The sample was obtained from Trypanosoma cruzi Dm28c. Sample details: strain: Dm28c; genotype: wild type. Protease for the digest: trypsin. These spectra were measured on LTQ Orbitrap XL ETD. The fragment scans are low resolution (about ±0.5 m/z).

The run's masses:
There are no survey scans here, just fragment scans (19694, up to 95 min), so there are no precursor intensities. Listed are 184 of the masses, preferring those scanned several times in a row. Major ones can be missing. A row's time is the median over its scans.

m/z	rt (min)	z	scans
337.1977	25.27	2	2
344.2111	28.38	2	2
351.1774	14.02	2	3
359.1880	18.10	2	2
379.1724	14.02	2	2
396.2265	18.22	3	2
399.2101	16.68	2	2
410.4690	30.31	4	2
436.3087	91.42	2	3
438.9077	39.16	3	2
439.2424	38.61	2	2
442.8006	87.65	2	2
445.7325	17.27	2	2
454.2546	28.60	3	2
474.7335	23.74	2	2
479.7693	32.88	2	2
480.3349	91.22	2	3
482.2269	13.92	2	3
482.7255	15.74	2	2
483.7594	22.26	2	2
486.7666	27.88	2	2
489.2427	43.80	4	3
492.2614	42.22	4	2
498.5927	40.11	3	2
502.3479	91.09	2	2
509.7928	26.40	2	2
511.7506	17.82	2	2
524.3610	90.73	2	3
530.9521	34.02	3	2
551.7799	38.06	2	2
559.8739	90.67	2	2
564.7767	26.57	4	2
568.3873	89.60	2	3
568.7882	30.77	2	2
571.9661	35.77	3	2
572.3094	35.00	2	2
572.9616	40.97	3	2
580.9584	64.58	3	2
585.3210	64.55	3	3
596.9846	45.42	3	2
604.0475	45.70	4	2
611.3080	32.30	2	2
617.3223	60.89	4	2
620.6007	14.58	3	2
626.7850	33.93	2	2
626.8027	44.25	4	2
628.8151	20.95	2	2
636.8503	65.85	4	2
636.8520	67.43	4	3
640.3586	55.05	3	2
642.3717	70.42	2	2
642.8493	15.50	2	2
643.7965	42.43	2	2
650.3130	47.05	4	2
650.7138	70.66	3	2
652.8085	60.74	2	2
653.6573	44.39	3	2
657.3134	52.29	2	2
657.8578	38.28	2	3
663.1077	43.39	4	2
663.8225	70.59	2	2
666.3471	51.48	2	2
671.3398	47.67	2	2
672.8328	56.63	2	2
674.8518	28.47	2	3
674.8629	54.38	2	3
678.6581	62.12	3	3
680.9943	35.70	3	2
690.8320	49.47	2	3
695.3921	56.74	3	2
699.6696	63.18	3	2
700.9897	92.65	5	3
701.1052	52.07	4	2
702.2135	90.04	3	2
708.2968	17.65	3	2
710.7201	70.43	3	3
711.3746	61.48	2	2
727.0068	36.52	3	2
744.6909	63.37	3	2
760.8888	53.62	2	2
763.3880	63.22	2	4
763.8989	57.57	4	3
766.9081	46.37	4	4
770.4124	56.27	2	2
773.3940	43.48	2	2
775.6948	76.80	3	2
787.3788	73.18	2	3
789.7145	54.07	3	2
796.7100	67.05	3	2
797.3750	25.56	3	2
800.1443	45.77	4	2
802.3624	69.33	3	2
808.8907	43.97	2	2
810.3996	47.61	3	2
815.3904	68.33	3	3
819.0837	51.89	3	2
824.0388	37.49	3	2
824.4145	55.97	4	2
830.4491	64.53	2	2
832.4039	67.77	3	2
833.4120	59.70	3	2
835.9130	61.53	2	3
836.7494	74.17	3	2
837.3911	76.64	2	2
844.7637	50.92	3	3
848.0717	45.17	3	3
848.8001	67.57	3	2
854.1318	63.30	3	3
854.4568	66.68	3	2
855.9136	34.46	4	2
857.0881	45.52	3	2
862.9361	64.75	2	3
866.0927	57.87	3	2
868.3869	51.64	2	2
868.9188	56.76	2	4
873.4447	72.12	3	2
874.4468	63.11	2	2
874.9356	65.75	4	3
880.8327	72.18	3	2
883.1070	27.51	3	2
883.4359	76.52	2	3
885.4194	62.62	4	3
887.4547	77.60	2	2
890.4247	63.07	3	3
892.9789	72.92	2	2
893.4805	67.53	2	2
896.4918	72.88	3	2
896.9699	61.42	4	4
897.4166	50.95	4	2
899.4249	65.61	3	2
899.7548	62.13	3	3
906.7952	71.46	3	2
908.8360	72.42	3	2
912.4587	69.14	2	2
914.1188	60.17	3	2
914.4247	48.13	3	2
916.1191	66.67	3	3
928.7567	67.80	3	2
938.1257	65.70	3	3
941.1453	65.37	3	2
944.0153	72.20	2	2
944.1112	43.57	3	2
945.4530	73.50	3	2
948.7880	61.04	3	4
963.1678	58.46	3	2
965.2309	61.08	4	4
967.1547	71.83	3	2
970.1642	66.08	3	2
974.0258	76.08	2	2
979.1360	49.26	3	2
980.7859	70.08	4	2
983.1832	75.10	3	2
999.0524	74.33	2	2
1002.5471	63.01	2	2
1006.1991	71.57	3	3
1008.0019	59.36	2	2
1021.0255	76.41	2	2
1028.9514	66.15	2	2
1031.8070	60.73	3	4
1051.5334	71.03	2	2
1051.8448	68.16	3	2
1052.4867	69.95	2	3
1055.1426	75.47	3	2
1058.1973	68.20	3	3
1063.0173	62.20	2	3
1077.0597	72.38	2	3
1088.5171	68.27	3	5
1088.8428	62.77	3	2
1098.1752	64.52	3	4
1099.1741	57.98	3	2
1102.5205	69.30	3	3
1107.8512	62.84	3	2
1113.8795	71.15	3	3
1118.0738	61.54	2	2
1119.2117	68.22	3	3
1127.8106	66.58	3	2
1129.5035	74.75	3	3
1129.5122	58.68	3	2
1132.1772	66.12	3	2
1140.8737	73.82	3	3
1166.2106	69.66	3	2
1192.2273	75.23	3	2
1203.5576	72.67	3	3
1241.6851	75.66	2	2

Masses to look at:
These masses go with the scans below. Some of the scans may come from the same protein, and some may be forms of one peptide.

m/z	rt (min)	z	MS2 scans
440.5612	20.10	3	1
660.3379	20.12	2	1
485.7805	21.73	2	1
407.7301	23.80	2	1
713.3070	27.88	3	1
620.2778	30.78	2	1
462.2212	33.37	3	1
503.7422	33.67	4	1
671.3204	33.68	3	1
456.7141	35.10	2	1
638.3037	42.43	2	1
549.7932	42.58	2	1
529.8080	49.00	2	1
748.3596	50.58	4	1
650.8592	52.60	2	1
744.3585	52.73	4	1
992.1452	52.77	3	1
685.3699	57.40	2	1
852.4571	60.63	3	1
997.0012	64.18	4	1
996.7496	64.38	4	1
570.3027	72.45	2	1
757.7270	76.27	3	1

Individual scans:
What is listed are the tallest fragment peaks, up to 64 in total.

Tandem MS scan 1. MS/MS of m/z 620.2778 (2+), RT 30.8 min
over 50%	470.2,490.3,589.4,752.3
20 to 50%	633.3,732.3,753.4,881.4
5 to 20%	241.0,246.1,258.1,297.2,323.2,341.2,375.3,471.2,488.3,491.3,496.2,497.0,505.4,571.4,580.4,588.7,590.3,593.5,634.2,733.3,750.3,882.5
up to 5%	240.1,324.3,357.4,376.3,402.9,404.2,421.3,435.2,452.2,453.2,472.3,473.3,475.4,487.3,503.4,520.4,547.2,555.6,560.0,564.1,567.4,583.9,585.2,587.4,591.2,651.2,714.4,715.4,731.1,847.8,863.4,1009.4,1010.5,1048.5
Identified fragments: [(246.1, "y2 +AR"), (375.3, "y3 +E"), (490.3, "y4 +D"), (589.4, "y5 +V"), (752.3, "y6 +Y"), (881.4, "y7 +E"), (1009.4, "y8 +Q"), (505.4, "y8(2+)"), (488.3, "b4"), (651.2, "b5 +Y"), (750.3, "b6 +V"), (571.4, "y5-H2O"), (863.4, "y7-H2O"), (496.2, "y8-H2O(2+)"), (341.2, "b3-H2O"), (470.2, "b4-H2O"), (633.3, "b5-H2O"), (732.3, "b6-H2O"), (1048.5, "b9-NH3"), (376.3, "y3 13C"), (491.3, "y4 13C"), (590.3, "y5 13C"), (753.4, "y6 13C"), (882.5, "y7 13C"), (1010.5, "y8 13C")]
Possible peptides:
#1 ETQEYVDEAR: secure, 99%

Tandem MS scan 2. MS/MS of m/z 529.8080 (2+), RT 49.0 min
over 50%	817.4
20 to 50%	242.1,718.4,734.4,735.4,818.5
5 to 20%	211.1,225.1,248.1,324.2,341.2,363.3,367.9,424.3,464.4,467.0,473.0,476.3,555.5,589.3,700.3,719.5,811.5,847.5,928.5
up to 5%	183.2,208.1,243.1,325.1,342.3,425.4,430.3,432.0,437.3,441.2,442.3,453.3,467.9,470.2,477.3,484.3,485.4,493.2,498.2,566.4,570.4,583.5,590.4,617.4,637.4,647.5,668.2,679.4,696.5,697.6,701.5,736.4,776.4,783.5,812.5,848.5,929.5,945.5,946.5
Identified fragments: [(248.1, "y2 +TK"), (363.3, "y3 +D"), (476.3, "y4 +L"), (589.3, "y5 +L"), (718.4, "y6 +E"), (817.4, "y7 +V"), (945.5, "y8 +Q"), (242.1, "b2 +IQ"), (341.2, "b3 +V"), (470.2, "b4 +E"), (583.5, "b5 +L"), (696.5, "b6 +L"), (811.5, "b7 +D"), (928.5, "y8-NH3"), (464.4, "y8-H2O(2+)"), (225.1, "b2-NH3"), (324.2, "b3-NH3"), (679.4, "b6-NH3"), (442.3, "a4"), (477.3, "y4 13C"), (590.4, "y5 13C"), (697.6, "b6 13C"), (719.5, "y6 13C"), (818.5, "y7 13C"), (929.5, "y8-NH3 13C"), (946.5, "y8 13C")]
Possible peptides:
#1 IQVELLDTK: uncertain, 50%
#2 LQVELLDTK: uncertain, 50%

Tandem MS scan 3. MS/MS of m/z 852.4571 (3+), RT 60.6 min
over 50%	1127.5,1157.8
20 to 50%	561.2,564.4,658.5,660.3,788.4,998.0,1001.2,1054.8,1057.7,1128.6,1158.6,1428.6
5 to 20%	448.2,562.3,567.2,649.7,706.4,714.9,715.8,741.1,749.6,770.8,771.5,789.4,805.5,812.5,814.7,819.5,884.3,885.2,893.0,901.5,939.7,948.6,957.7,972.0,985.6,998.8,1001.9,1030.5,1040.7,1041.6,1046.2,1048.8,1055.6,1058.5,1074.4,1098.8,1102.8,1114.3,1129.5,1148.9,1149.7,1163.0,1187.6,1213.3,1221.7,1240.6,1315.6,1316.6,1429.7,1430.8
Identified fragments: [(448.2, "y4"), (561.2, "y5 +L"), (660.3, "y6 +V"), (788.4, "y7 +Q"), (901.5, "y8 +L"), (1030.5, "y9 +E"), (1127.5, "y10 +P"), (564.4, "y10(2+)"), (1240.6, "y11 +L"), (749.6, "y13(2+) +KE"), (893.0, "y16(2+) +TGE"), (957.7, "y17(2+) +E"), (1001.2, "y18(2+) +S"), (1057.7, "y19(2+) +L"), (1114.3, "y20(2+) +I"), (1157.8, "y21(2+) +S"), (1221.7, "y22(2+) +Q"), (814.7, "y22(3+)"), (771.5, "b7"), (1315.6, "b12"), (658.5, "b12(2+)"), (1428.6, "b13 +L"), (714.9, "b13(2+)"), (998.0, "b18(2+)"), (1054.8, "b19(2+) +L"), (1163.0, "b21(2+) +SE"), (948.6, "b17(2+) or y17-H2O(2+)"), (562.3, "y5 13C"), (1128.6, "y10 13C"), (1316.6, "b12 13C"), (1429.7, "b13 13C")]
Possible peptides:
#1 IQSILSETGEKELPELQVLSEGR: secure, 99%

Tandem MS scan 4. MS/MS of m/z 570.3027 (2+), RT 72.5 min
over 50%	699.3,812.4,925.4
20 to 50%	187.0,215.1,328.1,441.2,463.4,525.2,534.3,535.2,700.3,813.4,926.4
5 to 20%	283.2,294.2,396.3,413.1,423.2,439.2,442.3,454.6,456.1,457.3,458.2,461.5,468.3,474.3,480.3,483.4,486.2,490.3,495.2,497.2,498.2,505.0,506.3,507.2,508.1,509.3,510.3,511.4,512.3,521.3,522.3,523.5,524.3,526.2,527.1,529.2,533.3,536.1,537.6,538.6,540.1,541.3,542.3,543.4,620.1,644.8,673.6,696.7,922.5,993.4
Identified fragments: [(294.2, "y2 +FK"), (699.3, "y5 +EEF"), (812.4, "y6 +L"), (925.4, "y7 +L"), (463.4, "y7(2+)"), (215.1, "b2 +DV"), (328.1, "b3 +L"), (993.4, "b8"), (187.0, "a2"), (542.3, "a5"), (423.2, "b4-H2O or y3-H2O"), (441.2, "y3 or b4"), (700.3, "y5 13C"), (813.4, "y6 13C"), (926.4, "y7 13C")]
Possible peptides:
#1 DVLLEEFFK: secure, 99%

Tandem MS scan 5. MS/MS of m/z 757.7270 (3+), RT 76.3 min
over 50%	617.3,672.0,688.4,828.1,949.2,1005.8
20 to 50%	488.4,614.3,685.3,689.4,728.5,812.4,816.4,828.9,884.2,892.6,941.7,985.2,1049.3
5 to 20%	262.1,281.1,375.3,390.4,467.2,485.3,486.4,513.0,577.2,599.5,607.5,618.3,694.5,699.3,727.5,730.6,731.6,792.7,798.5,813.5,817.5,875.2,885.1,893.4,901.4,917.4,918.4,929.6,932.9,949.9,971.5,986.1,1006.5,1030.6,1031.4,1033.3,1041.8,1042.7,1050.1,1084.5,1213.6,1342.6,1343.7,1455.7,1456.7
Identified fragments: [(262.1, "y2 +SR"), (375.3, "y3 +L"), (488.4, "y4 +L"), (617.3, "y5 +E"), (688.4, "y6 +A"), (816.4, "y7 +Q"), (929.6, "y8 +L"), (884.2, "y15(2+)"), (941.7, "y16(2+) +D"), (985.2, "y17(2+) +S"), (1041.8, "y18(2+) +L"), (390.4, "b3 +[Acetyl]-M[Oxidation]LS"), (971.5, "b8"), (1084.5, "b9 +L"), (1213.6, "b10 +E"), (607.5, "b10(2+)"), (1342.6, "b11 +E"), (672.0, "b11(2+)"), (1455.7, "b12 +L"), (728.5, "b12(2+)"), (792.7, "b13(2+) +Q"), (828.1, "b14(2+) +A"), (892.6, "b15(2+) +E"), (949.2, "b16(2+) +L"), (1005.8, "b17(2+) +L"), (1049.3, "b18(2+) +S"), (798.5, "y7-H2O"), (875.2, "y15-H2O(2+)"), (618.3, "y5 13C"), (689.4, "y6 13C"), (817.5, "y7 13C"), (1343.7, "b11 13C"), (1456.7, "b12 13C")]
Possible peptides:
#1 [Acetyl]-M[Oxidation]LSDPVNRLEELQAELLSR: secure, 99%

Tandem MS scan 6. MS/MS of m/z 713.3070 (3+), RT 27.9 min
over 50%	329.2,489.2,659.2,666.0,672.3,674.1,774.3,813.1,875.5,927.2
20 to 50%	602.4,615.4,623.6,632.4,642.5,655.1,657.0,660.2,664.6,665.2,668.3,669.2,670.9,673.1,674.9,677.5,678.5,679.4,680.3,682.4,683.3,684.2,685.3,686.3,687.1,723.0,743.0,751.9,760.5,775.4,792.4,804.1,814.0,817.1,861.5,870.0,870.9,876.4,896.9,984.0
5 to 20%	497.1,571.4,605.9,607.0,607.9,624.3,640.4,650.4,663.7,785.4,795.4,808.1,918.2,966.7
Identified fragments: [(329.2, "y3 +PGR"), (489.2, "y4 +C[Carbamidomethyl]"), (602.4, "y5 +L"), (659.2, "y6 +G"), (774.3, "y7 +D"), (875.5, "y8 +T"), (672.3, "y13(2+)"), (813.1, "y16(2+) +GSH"), (870.0, "y17(2+) +N"), (927.2, "y18(2+) +N"), (984.0, "y19(2+) +N"), (795.4, "b8"), (632.4, "b13(2+)"), (660.2, "y6 13C"), (775.4, "y7 13C"), (876.4, "y8 13C")]
Possible peptides:
#1 GNNNNGSHPAGNETDGLC[Carbamidomethyl]PGR: secure, 99%

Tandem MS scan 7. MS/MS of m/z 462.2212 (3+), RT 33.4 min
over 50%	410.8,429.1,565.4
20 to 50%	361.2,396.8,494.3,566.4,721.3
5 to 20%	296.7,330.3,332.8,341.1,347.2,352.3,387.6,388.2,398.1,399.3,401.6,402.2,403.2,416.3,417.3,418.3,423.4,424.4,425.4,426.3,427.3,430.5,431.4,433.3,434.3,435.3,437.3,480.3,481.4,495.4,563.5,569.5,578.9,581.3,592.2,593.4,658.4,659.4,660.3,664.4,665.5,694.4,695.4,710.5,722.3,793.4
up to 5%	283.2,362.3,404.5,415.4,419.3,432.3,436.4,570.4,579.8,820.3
Identified fragments: [(423.4, "y3 +YIK"), (494.3, "y4 +A"), (565.4, "y5 +A"), (664.4, "y6 +V"), (332.8, "y6(2+)"), (793.4, "y7 +E"), (592.2, "b5"), (296.7, "b5(2+)"), (721.3, "b6 +E"), (361.2, "b6(2+)"), (820.3, "b7 +V"), (410.8, "b7(2+)"), (495.4, "y4 13C"), (566.4, "y5 13C"), (665.5, "y6 13C"), (722.3, "b6 13C")]
Possible peptides:
#1 HHSDDEVAAYIK: secure, 99%

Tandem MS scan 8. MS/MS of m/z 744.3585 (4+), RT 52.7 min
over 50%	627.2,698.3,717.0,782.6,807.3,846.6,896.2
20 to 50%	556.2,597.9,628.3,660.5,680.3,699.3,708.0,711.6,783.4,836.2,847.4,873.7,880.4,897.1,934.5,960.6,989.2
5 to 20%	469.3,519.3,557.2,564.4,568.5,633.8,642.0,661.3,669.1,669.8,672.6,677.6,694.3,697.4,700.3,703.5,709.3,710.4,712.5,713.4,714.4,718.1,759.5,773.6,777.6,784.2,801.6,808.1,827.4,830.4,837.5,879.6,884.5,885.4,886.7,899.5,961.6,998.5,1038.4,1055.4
Identified fragments: [(469.3, "y3 +MYR"), (556.2, "y4 +S"), (627.2, "y5 +A"), (698.3, "y6 +A"), (827.4, "y7 +E"), (884.5, "y8 +G"), (998.5, "y9 +N"), (1055.4, "y10 +G"), (1038.4, "b9"), (782.6, "b14(2+)"), (846.6, "b15(2+) +Q"), (896.2, "b16(2+) +V"), (960.6, "b17(2+) +E"), (807.3, "b23(3+)"), (717.0, "b20(3+) or b13-H2O(2+)"), (557.2, "y4 13C"), (628.3, "y5 13C"), (699.3, "y6 13C"), (885.4, "y8 13C")]
Possible peptides:
#1 EIQHTKDEGDALLLQVEGNGEAASMYR: secure, 99%

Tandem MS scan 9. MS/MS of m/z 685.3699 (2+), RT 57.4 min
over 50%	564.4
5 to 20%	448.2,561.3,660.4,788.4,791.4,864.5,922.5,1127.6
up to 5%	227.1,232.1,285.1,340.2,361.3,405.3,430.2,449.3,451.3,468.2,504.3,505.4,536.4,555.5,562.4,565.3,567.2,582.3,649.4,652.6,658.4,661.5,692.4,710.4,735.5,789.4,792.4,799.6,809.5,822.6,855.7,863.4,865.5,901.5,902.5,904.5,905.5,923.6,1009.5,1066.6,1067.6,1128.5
Compared with scan 3, this peptide measures about 1185.62 Da lighter. Shared peaks include scan 3's y4, y5, y6, y7, y8, y10 and y10(2+).
Identified fragments: [(232.1, "y2 +GR"), (448.2, "y4 +SE"), (561.3, "y5 +L"), (660.4, "y6 +V"), (788.4, "y7 +Q"), (901.5, "y8 +L"), (1127.6, "y10 +PE"), (564.4, "y10(2+)"), (340.2, "b3 +ELP"), (710.4, "b6 +ELQ"), (809.5, "b7 +V"), (922.5, "b8 +L"), (1009.5, "b9 +S"), (430.2, "y4-H2O"), (692.4, "b6-H2O"), (791.4, "b7-H2O"), (904.5, "b8-H2O"), (905.5, "b8-NH3"), (449.3, "y4 13C"), (562.4, "y5 13C"), (661.5, "y6 13C"), (789.4, "y7 13C"), (902.5, "y8 13C"), (923.6, "b8 13C"), (1128.5, "y10 13C")]
Possible peptides:
#1 ELPELQVLSEGR: secure, 99%

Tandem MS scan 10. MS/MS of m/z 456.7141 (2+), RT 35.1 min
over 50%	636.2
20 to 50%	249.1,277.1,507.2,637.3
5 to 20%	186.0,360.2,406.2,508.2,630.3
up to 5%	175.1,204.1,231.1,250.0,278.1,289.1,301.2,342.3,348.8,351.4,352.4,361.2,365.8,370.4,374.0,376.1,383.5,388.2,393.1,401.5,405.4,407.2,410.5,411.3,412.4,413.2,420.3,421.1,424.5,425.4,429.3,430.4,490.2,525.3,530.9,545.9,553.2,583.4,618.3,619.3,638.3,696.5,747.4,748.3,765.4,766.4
Identified fragments: [(289.1, "y2 +NR"), (360.2, "y3 +A"), (507.2, "y4 +F"), (636.2, "y5 +E"), (765.4, "y6 +E"), (277.1, "b2 +FE"), (406.2, "b3 +E"), (553.2, "b4 +F"), (618.3, "y5-H2O"), (747.4, "y6-H2O"), (388.2, "b3-H2O"), (249.1, "a2"), (361.2, "y3 13C"), (407.2, "b3 13C"), (508.2, "y4 13C"), (637.3, "y5 13C"), (766.4, "y6 13C")]
Possible peptides:
#1 FEEFANR: secure, 99%

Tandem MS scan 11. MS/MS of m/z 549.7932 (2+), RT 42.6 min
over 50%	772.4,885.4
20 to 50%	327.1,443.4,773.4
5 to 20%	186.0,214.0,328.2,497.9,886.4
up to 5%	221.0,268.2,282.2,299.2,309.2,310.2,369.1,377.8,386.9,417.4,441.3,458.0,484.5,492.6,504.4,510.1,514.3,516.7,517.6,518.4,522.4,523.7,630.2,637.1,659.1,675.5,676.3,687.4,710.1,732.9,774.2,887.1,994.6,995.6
Identified fragments: [(772.4, "y6"), (386.9, "y6(2+)"), (885.4, "y7 +L"), (443.4, "y7(2+)"), (214.0, "b2 +NV"), (327.1, "b3 +L"), (309.2, "b3-H2O"), (186.0, "a2"), (299.2, "a3"), (773.4, "y6 13C"), (886.4, "y7 13C")]
Possible peptides:
#1 NVLPEEIER: secure, 99%

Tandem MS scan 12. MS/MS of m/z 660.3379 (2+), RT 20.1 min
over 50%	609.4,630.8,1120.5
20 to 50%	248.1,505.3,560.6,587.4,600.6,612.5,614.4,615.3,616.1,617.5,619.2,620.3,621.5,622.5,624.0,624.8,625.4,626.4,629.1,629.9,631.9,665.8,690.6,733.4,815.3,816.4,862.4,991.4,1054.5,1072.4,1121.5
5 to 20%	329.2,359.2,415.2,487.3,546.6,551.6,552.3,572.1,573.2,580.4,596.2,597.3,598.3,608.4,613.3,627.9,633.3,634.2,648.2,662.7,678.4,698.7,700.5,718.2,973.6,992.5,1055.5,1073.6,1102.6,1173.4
Identified fragments: [(248.1, "y2 +TK"), (505.3, "y4 +KE"), (620.3, "y5 +D"), (733.4, "y6 +L"), (862.4, "y7 +E"), (991.4, "y8 +E"), (1120.5, "y9 +E"), (624.8, "y10(2+) +K"), (329.2, "b3 +AKE"), (815.3, "b7"), (1072.4, "b9 +KE"), (1173.4, "b10 +T"), (1054.5, "b9-H2O"), (487.3, "y4-H2O or y8-H2O(2+)"), (587.4, "b5 or b10(2+)"), (816.4, "b7 13C"), (992.5, "y8 13C"), (1055.5, "b9-H2O 13C"), (1073.6, "b9 13C"), (1121.5, "y9 13C")]
Possible peptides:
#1 AKEEELDKETK: secure, 99%

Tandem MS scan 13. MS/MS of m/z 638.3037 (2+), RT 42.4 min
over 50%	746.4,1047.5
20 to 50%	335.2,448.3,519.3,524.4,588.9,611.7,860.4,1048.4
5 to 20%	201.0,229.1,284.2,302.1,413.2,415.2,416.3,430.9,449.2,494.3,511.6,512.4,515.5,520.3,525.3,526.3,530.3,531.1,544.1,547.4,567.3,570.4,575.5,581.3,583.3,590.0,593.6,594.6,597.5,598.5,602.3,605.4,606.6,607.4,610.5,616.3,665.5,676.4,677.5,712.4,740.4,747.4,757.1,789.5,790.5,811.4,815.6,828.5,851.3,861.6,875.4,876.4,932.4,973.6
Identified fragments: [(335.2, "y2 +C[Carbamidomethyl]R"), (448.3, "y3 +L"), (519.3, "y4 +A"), (746.4, "y6 +LN"), (875.4, "y7 +E"), (932.4, "y8 +G"), (1047.5, "y9 +N[Deamidated]"), (524.4, "y9(2+)"), (588.9, "y10(2+) +E"), (229.1, "b2 +VE"), (530.3, "b5 +N[Deamidated]GE"), (828.5, "b8 +LNA"), (616.3, "y5-NH3"), (740.4, "b7-NH3"), (811.4, "b8-NH3"), (449.2, "y3 13C"), (520.3, "y4 13C"), (747.4, "y6 13C"), (876.4, "y7 13C"), (1048.4, "y9 13C")]
Possible peptides:
#1 VEN[Deamidated]GELNALC[Carbamidomethyl]R: secure, 99%

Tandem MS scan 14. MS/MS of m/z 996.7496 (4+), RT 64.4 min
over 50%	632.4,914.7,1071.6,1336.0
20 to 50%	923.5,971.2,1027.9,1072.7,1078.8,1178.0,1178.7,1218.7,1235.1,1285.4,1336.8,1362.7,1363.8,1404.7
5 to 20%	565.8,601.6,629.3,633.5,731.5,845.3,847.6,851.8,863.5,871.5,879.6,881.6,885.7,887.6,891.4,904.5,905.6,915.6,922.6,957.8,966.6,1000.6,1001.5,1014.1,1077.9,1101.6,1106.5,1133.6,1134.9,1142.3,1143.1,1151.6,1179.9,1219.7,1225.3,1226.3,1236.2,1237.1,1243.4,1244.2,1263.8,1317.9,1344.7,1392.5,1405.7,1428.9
Identified fragments: [(887.6, "y9"), (914.7, "y17(2+)"), (971.2, "y18(2+) +L"), (1027.9, "y19(2+) +L"), (1142.3, "y21(2+) +QT"), (1178.0, "y22(2+) +A"), (1235.1, "y23(2+) +N"), (1336.0, "y25(2+) +TT"), (1392.5, "y26(2+) +L"), (629.3, "b5"), (1285.4, "y24(2+) or b24(2+)")]
Possible peptides:
#1 VC[Carbamidomethyl]QQLNTTNAALTTNAQTLLGQLNVEHYGIEGAPSEK: probable, 90%

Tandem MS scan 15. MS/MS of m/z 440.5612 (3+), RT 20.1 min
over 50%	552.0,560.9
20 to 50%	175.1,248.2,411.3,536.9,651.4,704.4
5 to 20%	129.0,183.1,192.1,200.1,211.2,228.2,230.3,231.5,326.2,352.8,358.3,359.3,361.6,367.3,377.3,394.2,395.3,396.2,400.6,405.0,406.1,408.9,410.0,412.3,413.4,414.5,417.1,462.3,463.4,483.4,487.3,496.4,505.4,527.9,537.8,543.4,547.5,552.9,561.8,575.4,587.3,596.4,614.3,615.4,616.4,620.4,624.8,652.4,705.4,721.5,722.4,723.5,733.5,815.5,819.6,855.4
Same neutral mass as scan 12, at another charge and at about the same time. Shared peaks include scan 12's b7, y2, y4, y5, y6 and y10(2+).
Identified fragments: [(248.2, "y2 +TK"), (377.3, "y3 +E"), (505.4, "y4 +K"), (620.4, "y5 +D"), (733.5, "y6 +L"), (367.3, "y6(2+)"), (496.4, "y8(2+) +EE"), (560.9, "y9(2+) +E"), (624.8, "y10(2+) +K"), (417.1, "y10(3+)"), (200.1, "b2 +AK"), (815.5, "b7"), (536.9, "b9(2+) +KE"), (552.0, "y9-H2O(2+)"), (183.1, "b2-NH3"), (527.9, "b9-H2O(2+)"), (487.3, "y4-H2O or y8-H2O(2+)"), (587.3, "b5 or b10(2+)")]
Possible peptides:
#1 AKEEELDKETK: secure, 99%

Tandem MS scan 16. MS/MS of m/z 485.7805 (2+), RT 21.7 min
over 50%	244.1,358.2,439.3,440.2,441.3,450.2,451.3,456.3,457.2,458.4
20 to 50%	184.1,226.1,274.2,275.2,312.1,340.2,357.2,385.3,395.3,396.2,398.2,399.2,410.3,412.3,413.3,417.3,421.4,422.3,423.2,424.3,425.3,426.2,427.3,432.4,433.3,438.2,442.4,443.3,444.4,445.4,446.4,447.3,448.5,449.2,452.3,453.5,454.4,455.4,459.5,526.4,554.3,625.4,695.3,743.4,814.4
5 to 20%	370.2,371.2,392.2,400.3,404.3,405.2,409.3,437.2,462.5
Identified fragments: [(417.3, "y4"), (743.4, "y8"), (814.4, "y9 +A"), (370.2, "b4"), (554.3, "b6 +AL"), (625.4, "b7 +A")]
Possible peptides:
#1 RAAAALANGR: probable, 90%

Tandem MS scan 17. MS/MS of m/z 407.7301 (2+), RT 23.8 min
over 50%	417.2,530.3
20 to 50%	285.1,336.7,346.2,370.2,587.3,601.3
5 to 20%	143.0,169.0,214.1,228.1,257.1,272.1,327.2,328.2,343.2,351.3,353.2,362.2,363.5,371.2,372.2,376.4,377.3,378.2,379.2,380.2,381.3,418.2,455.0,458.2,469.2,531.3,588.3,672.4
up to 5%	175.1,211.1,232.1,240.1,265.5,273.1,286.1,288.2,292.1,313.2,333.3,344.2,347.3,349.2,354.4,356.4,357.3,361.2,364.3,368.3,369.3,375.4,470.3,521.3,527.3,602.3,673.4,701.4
Against scan 16, the neutral mass is about 156.10 Da lighter. The peaks in common include scan 16's y4. Moved by the same mass: that scan's b4 to 214.1 (b3 here), b7 to 469.2 (b6 here).
Identified fragments: [(175.1, "y1 +R"), (232.1, "y2 +G"), (346.2, "y3 +N"), (417.2, "y4 +A"), (530.3, "y5 +L"), (601.3, "y6 +A"), (672.4, "y7 +A"), (336.7, "y7(2+)"), (143.0, "b2 +AA"), (214.1, "b3 +A"), (285.1, "b4 +A"), (469.2, "b6 +LA"), (380.2, "b5-H2O"), (370.2, "a5"), (418.2, "y4 13C"), (470.3, "b6 13C"), (531.3, "y5 13C"), (602.3, "y6 13C"), (673.4, "y7 13C")]
Possible peptides:
#1 AAAALANGR: secure, 99%

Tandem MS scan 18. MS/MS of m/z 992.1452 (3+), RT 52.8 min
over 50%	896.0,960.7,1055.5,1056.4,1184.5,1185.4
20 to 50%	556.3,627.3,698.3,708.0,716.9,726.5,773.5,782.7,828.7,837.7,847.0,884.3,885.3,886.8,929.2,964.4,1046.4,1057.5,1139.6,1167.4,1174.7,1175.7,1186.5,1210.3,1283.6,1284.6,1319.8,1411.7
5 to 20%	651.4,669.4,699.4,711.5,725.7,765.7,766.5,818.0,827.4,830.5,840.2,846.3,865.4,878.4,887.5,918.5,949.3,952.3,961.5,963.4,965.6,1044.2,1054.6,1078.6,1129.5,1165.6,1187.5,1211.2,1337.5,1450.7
Same neutral mass as scan 8, in a different charge state and at about the same time. Recurring here: that scan's b16(2+), b17(2+), y4, y5, y6, y7, y8 and y10.
Identified fragments: [(556.3, "y4"), (627.3, "y5 +A"), (698.3, "y6 +A"), (827.4, "y7 +E"), (884.3, "y8 +G"), (1055.5, "y10 +GN"), (1184.5, "y11 +E"), (1283.6, "y12 +V"), (1411.7, "y13 +Q"), (669.4, "b12(2+)"), (1450.7, "b13 +L"), (896.0, "b16(2+) +LQV"), (960.7, "b17(2+) +E"), (1210.3, "b23(2+)"), (963.4, "b8-H2O"), (964.4, "b8-NH3"), (773.5, "b14-H2O(2+)"), (1165.6, "b22-H2O(2+)"), (716.9, "b20(3+) or b13-H2O(2+)"), (1174.7, "b22(2+) or y22-H2O(2+)"), (699.4, "y6 13C"), (885.3, "y8 13C"), (965.6, "b8-NH3 13C"), (1185.4, "y11 13C"), (1284.6, "y12 13C")]
Possible peptides:
#1 EIQHTKDEGDALLLQVEGNGEAASMYR: probable, 90%

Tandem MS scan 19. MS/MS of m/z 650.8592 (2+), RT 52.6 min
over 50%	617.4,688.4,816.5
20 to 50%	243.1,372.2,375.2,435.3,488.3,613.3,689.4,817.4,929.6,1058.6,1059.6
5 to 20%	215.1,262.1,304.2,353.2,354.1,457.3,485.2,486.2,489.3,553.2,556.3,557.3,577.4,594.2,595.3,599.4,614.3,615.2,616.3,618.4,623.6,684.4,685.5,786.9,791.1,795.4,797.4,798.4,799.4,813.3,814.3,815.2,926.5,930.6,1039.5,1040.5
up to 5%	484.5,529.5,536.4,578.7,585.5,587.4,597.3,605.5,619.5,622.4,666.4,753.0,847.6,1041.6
Against scan 5, this peptide measures about 970.46 Da lighter. The peaks in common include scan 5's y2, y3, y4, y5, y6, y7 and y8. Moved by the same mass: scan 5's b10 to 243.1 (b2 here), b11 to 372.2 (b3 here), b12 to 485.2 (b4 here).
Identified fragments: [(262.1, "y2 +SR"), (375.2, "y3 +L"), (488.3, "y4 +L"), (617.4, "y5 +E"), (688.4, "y6 +A"), (816.5, "y7 +Q"), (929.6, "y8 +L"), (1058.6, "y9 +E"), (243.1, "b2 +LE"), (372.2, "b3 +E"), (485.2, "b4 +L"), (613.3, "b5 +Q"), (684.4, "b6 +A"), (813.3, "b7 +E"), (926.5, "b8 +L"), (1039.5, "b9 +L"), (599.4, "y5-H2O"), (798.4, "y7-H2O"), (799.4, "y7-NH3"), (666.4, "b6-H2O"), (795.4, "b7-H2O"), (215.1, "a2"), (457.3, "a4"), (486.2, "b4 13C"), (489.3, "y4 13C"), (614.3, "b5 13C"), (618.4, "y5 13C"), (689.4, "y6 13C"), (817.4, "y7 13C"), (930.6, "y8 13C"), (1059.6, "y9 13C")]
Possible peptides:
#1 LEELQAELLSR: secure, 99%

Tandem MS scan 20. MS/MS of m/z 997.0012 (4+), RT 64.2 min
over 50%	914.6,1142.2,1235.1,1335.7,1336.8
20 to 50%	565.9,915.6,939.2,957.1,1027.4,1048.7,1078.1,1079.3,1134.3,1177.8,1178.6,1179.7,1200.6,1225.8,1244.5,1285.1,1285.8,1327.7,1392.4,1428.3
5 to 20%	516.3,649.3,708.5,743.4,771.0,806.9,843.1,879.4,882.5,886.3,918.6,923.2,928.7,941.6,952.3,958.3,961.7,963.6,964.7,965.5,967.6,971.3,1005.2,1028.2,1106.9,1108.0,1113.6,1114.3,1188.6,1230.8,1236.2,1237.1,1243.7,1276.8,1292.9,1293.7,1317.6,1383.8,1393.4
Identified fragments: [(914.6, "y17(2+)"), (971.3, "y18(2+) +L"), (1027.4, "y19(2+) +L"), (1078.1, "y20(2+) +T"), (1142.2, "y21(2+) +Q"), (1177.8, "y22(2+) +A"), (1235.1, "y23(2+) +N"), (1335.7, "y25(2+) +TT"), (1392.4, "y26(2+) +L"), (928.7, "y26(3+)"), (516.3, "b4"), (743.4, "b6 +LN"), (565.9, "b10(2+)"), (1079.3, "b20(2+)"), (957.1, "b18-H2O(2+)"), (708.5, "y13(2+) or b13(2+)"), (1285.1, "y24(2+) or b24(2+)")]
Possible peptides:
#1 VC[Carbamidomethyl]QQLNTTNAALTTNAQTLLGQLNVEHYGIEGAPSEK via the M+1 peak: probable, 90%

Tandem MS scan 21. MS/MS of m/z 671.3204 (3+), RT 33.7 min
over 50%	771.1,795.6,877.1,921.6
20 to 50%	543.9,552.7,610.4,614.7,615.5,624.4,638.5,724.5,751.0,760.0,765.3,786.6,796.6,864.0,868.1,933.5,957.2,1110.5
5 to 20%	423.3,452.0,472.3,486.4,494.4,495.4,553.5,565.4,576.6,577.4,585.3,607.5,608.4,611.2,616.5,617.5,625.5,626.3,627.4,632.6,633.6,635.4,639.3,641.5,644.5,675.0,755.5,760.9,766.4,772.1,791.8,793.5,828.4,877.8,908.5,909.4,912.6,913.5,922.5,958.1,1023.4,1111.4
Relative to scan 7, the neutral mass is about 627.30 Da heavier. Shared peaks include scan 7's y3, y4, y5 and y7. Shifted by that mass, divided by the ion's charge: that scan's b5(2+) to 610.4 (b11(2+) here), b6(2+) to 675.0 (b12(2+) here), b7(2+) to 724.5 (b13(2+) here).
Identified fragments: [(423.3, "y3 +YIK"), (494.4, "y4 +A"), (565.4, "y5 +A"), (793.5, "y7 +EV"), (908.5, "y8 +D"), (1023.4, "y9 +D"), (1110.5, "y10 +S"), (624.4, "y11(2+) +H"), (771.1, "y13(2+) +RH"), (828.4, "y14(2+) +D"), (864.0, "y15(2+) +A"), (921.6, "y16(2+) +D"), (957.2, "y17(2+) +A"), (472.3, "b5"), (765.3, "b7 +RH"), (452.0, "b8(2+) +H"), (495.4, "b9(2+) +S"), (610.4, "b11(2+) +DD"), (675.0, "b12(2+) +E"), (724.5, "b13(2+) +V"), (760.0, "b14(2+) +A"), (795.6, "b15(2+) +A"), (877.1, "b16(2+) +Y"), (933.5, "b17(2+) +I"), (868.1, "b16-H2O(2+)"), (552.7, "b10(2+) or y14(3+)"), (766.4, "b7 13C"), (909.4, "y8 13C"), (1111.4, "y10 13C")]
Possible peptides:
#1 VADADRHHSDDEVAAYIK: secure, 99%

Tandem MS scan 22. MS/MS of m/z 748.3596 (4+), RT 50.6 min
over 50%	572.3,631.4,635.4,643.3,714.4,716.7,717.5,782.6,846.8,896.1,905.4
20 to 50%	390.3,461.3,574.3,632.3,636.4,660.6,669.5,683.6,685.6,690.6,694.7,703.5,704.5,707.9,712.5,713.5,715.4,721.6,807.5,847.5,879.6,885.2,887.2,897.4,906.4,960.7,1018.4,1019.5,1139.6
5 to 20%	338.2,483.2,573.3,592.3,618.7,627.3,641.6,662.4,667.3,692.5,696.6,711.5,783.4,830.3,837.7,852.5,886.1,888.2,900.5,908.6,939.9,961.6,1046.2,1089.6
Compared with scan 18, this peptide measures about 16.00 Da heavier. The peaks in common include scan 18's b12(2+), b16(2+) and b17(2+). Shifted by that mass: scan 18's y4 to 572.3, y5 to 643.3, y6 to 714.4, y8 to 900.5.
Identified fragments: [(338.2, "y2 +YR"), (572.3, "y4 +SM[Oxidation]"), (643.3, "y5 +A"), (714.4, "y6 +A"), (900.5, "y8 +GE"), (852.5, "b7"), (669.5, "b12(2+)"), (782.6, "b14(2+) +LL"), (846.8, "b15(2+) +Q"), (896.1, "b16(2+) +V"), (960.7, "b17(2+) +E"), (1046.2, "b19(2+) +GN"), (837.7, "b15-H2O(2+)"), (887.2, "b16-H2O(2+)"), (573.3, "y4 13C"), (715.4, "y6 13C")]
Possible peptides:
#1 EIQHTKDEGDALLLQVEGNGEAASM[Oxidation]YR: secure, 99%

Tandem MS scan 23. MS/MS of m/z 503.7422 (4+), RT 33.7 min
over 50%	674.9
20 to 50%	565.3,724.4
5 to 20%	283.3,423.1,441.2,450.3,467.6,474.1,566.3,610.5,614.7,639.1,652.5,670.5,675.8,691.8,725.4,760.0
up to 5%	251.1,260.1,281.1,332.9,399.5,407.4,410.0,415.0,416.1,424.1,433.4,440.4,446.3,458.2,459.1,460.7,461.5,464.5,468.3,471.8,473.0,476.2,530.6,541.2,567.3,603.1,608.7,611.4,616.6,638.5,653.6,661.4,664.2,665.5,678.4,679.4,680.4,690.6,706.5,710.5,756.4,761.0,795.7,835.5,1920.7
The same neutral mass as scan 21, in a different charge state and at about the same time. Recurring here: that scan's b11(2+), b12(2+), b13(2+), b14(2+), y3 and y5.
Identified fragments: [(260.1, "y2 +IK"), (423.1, "y3 +Y"), (565.3, "y5 +AA"), (283.3, "y5(2+)"), (332.9, "y6(2+) +V"), (614.7, "y16(3+)"), (638.5, "y17(3+) +A"), (610.5, "b11(2+)"), (674.9, "b12(2+) +E"), (450.3, "b12(3+)"), (724.4, "b13(2+) +V"), (760.0, "b14(2+) +A"), (476.2, "y4-H2O"), (566.3, "y5 13C")]
Possible peptides:
#1 VADADRHHSDDEVAAYIK: secure, 99%

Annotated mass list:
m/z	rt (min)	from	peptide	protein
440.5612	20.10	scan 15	AKEEELDKETK	Uncharacterized protein (V5BYJ2)
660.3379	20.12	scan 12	AKEEELDKETK	Uncharacterized protein (V5BYJ2)
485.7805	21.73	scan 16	RAAAALANGR	Uncharacterized protein (V5BYJ2)
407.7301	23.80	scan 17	AAAALANGR	Uncharacterized protein (V5BYJ2)
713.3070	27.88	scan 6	GNNNNGSHPAGNETDGLC[Carbamidomethyl]PGR	Uncharacterized protein (V5BYJ2)
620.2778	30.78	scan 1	ETQEYVDEAR	Uncharacterized protein (V5BYJ2)
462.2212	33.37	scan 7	HHSDDEVAAYIK	Uncharacterized protein (V5BYJ2)
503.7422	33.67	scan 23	VADADRHHSDDEVAAYIK	Uncharacterized protein (V5BYJ2)
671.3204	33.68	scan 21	VADADRHHSDDEVAAYIK	Uncharacterized protein (V5BYJ2)
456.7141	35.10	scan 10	FEEFANR	Uncharacterized protein (V5BYJ2)
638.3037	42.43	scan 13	VEN[Deamidated]GELNALC[Carbamidomethyl]R	Uncharacterized protein (V5BYJ2)
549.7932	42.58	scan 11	NVLPEEIER	Uncharacterized protein (V5BYJ2)
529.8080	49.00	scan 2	IQVELLDTK (I or L uncertain)	Uncharacterized protein (V5BYJ2)
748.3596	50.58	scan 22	EIQHTKDEGDALLLQVEGNGEAASM[Oxidation]YR	Uncharacterized protein (V5BYJ2)
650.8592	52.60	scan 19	LEELQAELLSR	Uncharacterized protein (V5BYJ2)
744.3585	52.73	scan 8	EIQHTKDEGDALLLQVEGNGEAASMYR	Uncharacterized protein (V5BYJ2)
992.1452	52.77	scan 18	EIQHTKDEGDALLLQVEGNGEAASMYR	Uncharacterized protein (V5BYJ2)
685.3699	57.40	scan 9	ELPELQVLSEGR	Uncharacterized protein (V5BYJ2)
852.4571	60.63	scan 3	IQSILSETGEKELPELQVLSEGR	Uncharacterized protein (V5BYJ2)
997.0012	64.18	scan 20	VC[Carbamidomethyl]QQLNTTNAALTTNAQTLLGQLNVEHYGIEGAPSEK via the M+1 peak	Uncharacterized protein (V5BYJ2)
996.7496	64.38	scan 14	VC[Carbamidomethyl]QQLNTTNAALTTNAQTLLGQLNVEHYGIEGAPSEK	Uncharacterized protein (V5BYJ2)
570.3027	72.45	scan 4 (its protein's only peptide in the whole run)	DVLLEEFFK	Retrotransposon hot spot (RHS) protein (A0A7J6XKQ7) (rests on one peptide)
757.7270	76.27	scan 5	[Acetyl]-M[Oxidation]LSDPVNRLEELQAELLSR	Uncharacterized protein (V5BYJ2)

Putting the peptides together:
- Scans 1, 2, 3, 5, 6, 7, 8, 9, 10, 11, 12, 13, 14, 15, 16, 17, 18, 19, 20, 21, 22 and 23: 17 peptides of Uncharacterized protein (TCDM_01567, V5BYJ2). These scans cover residues 1-19, 27-49, 55-81, 89-95, 102-128, 161-171, 175-195, 215-223, 250-286 and 298-328 of its 333 residues.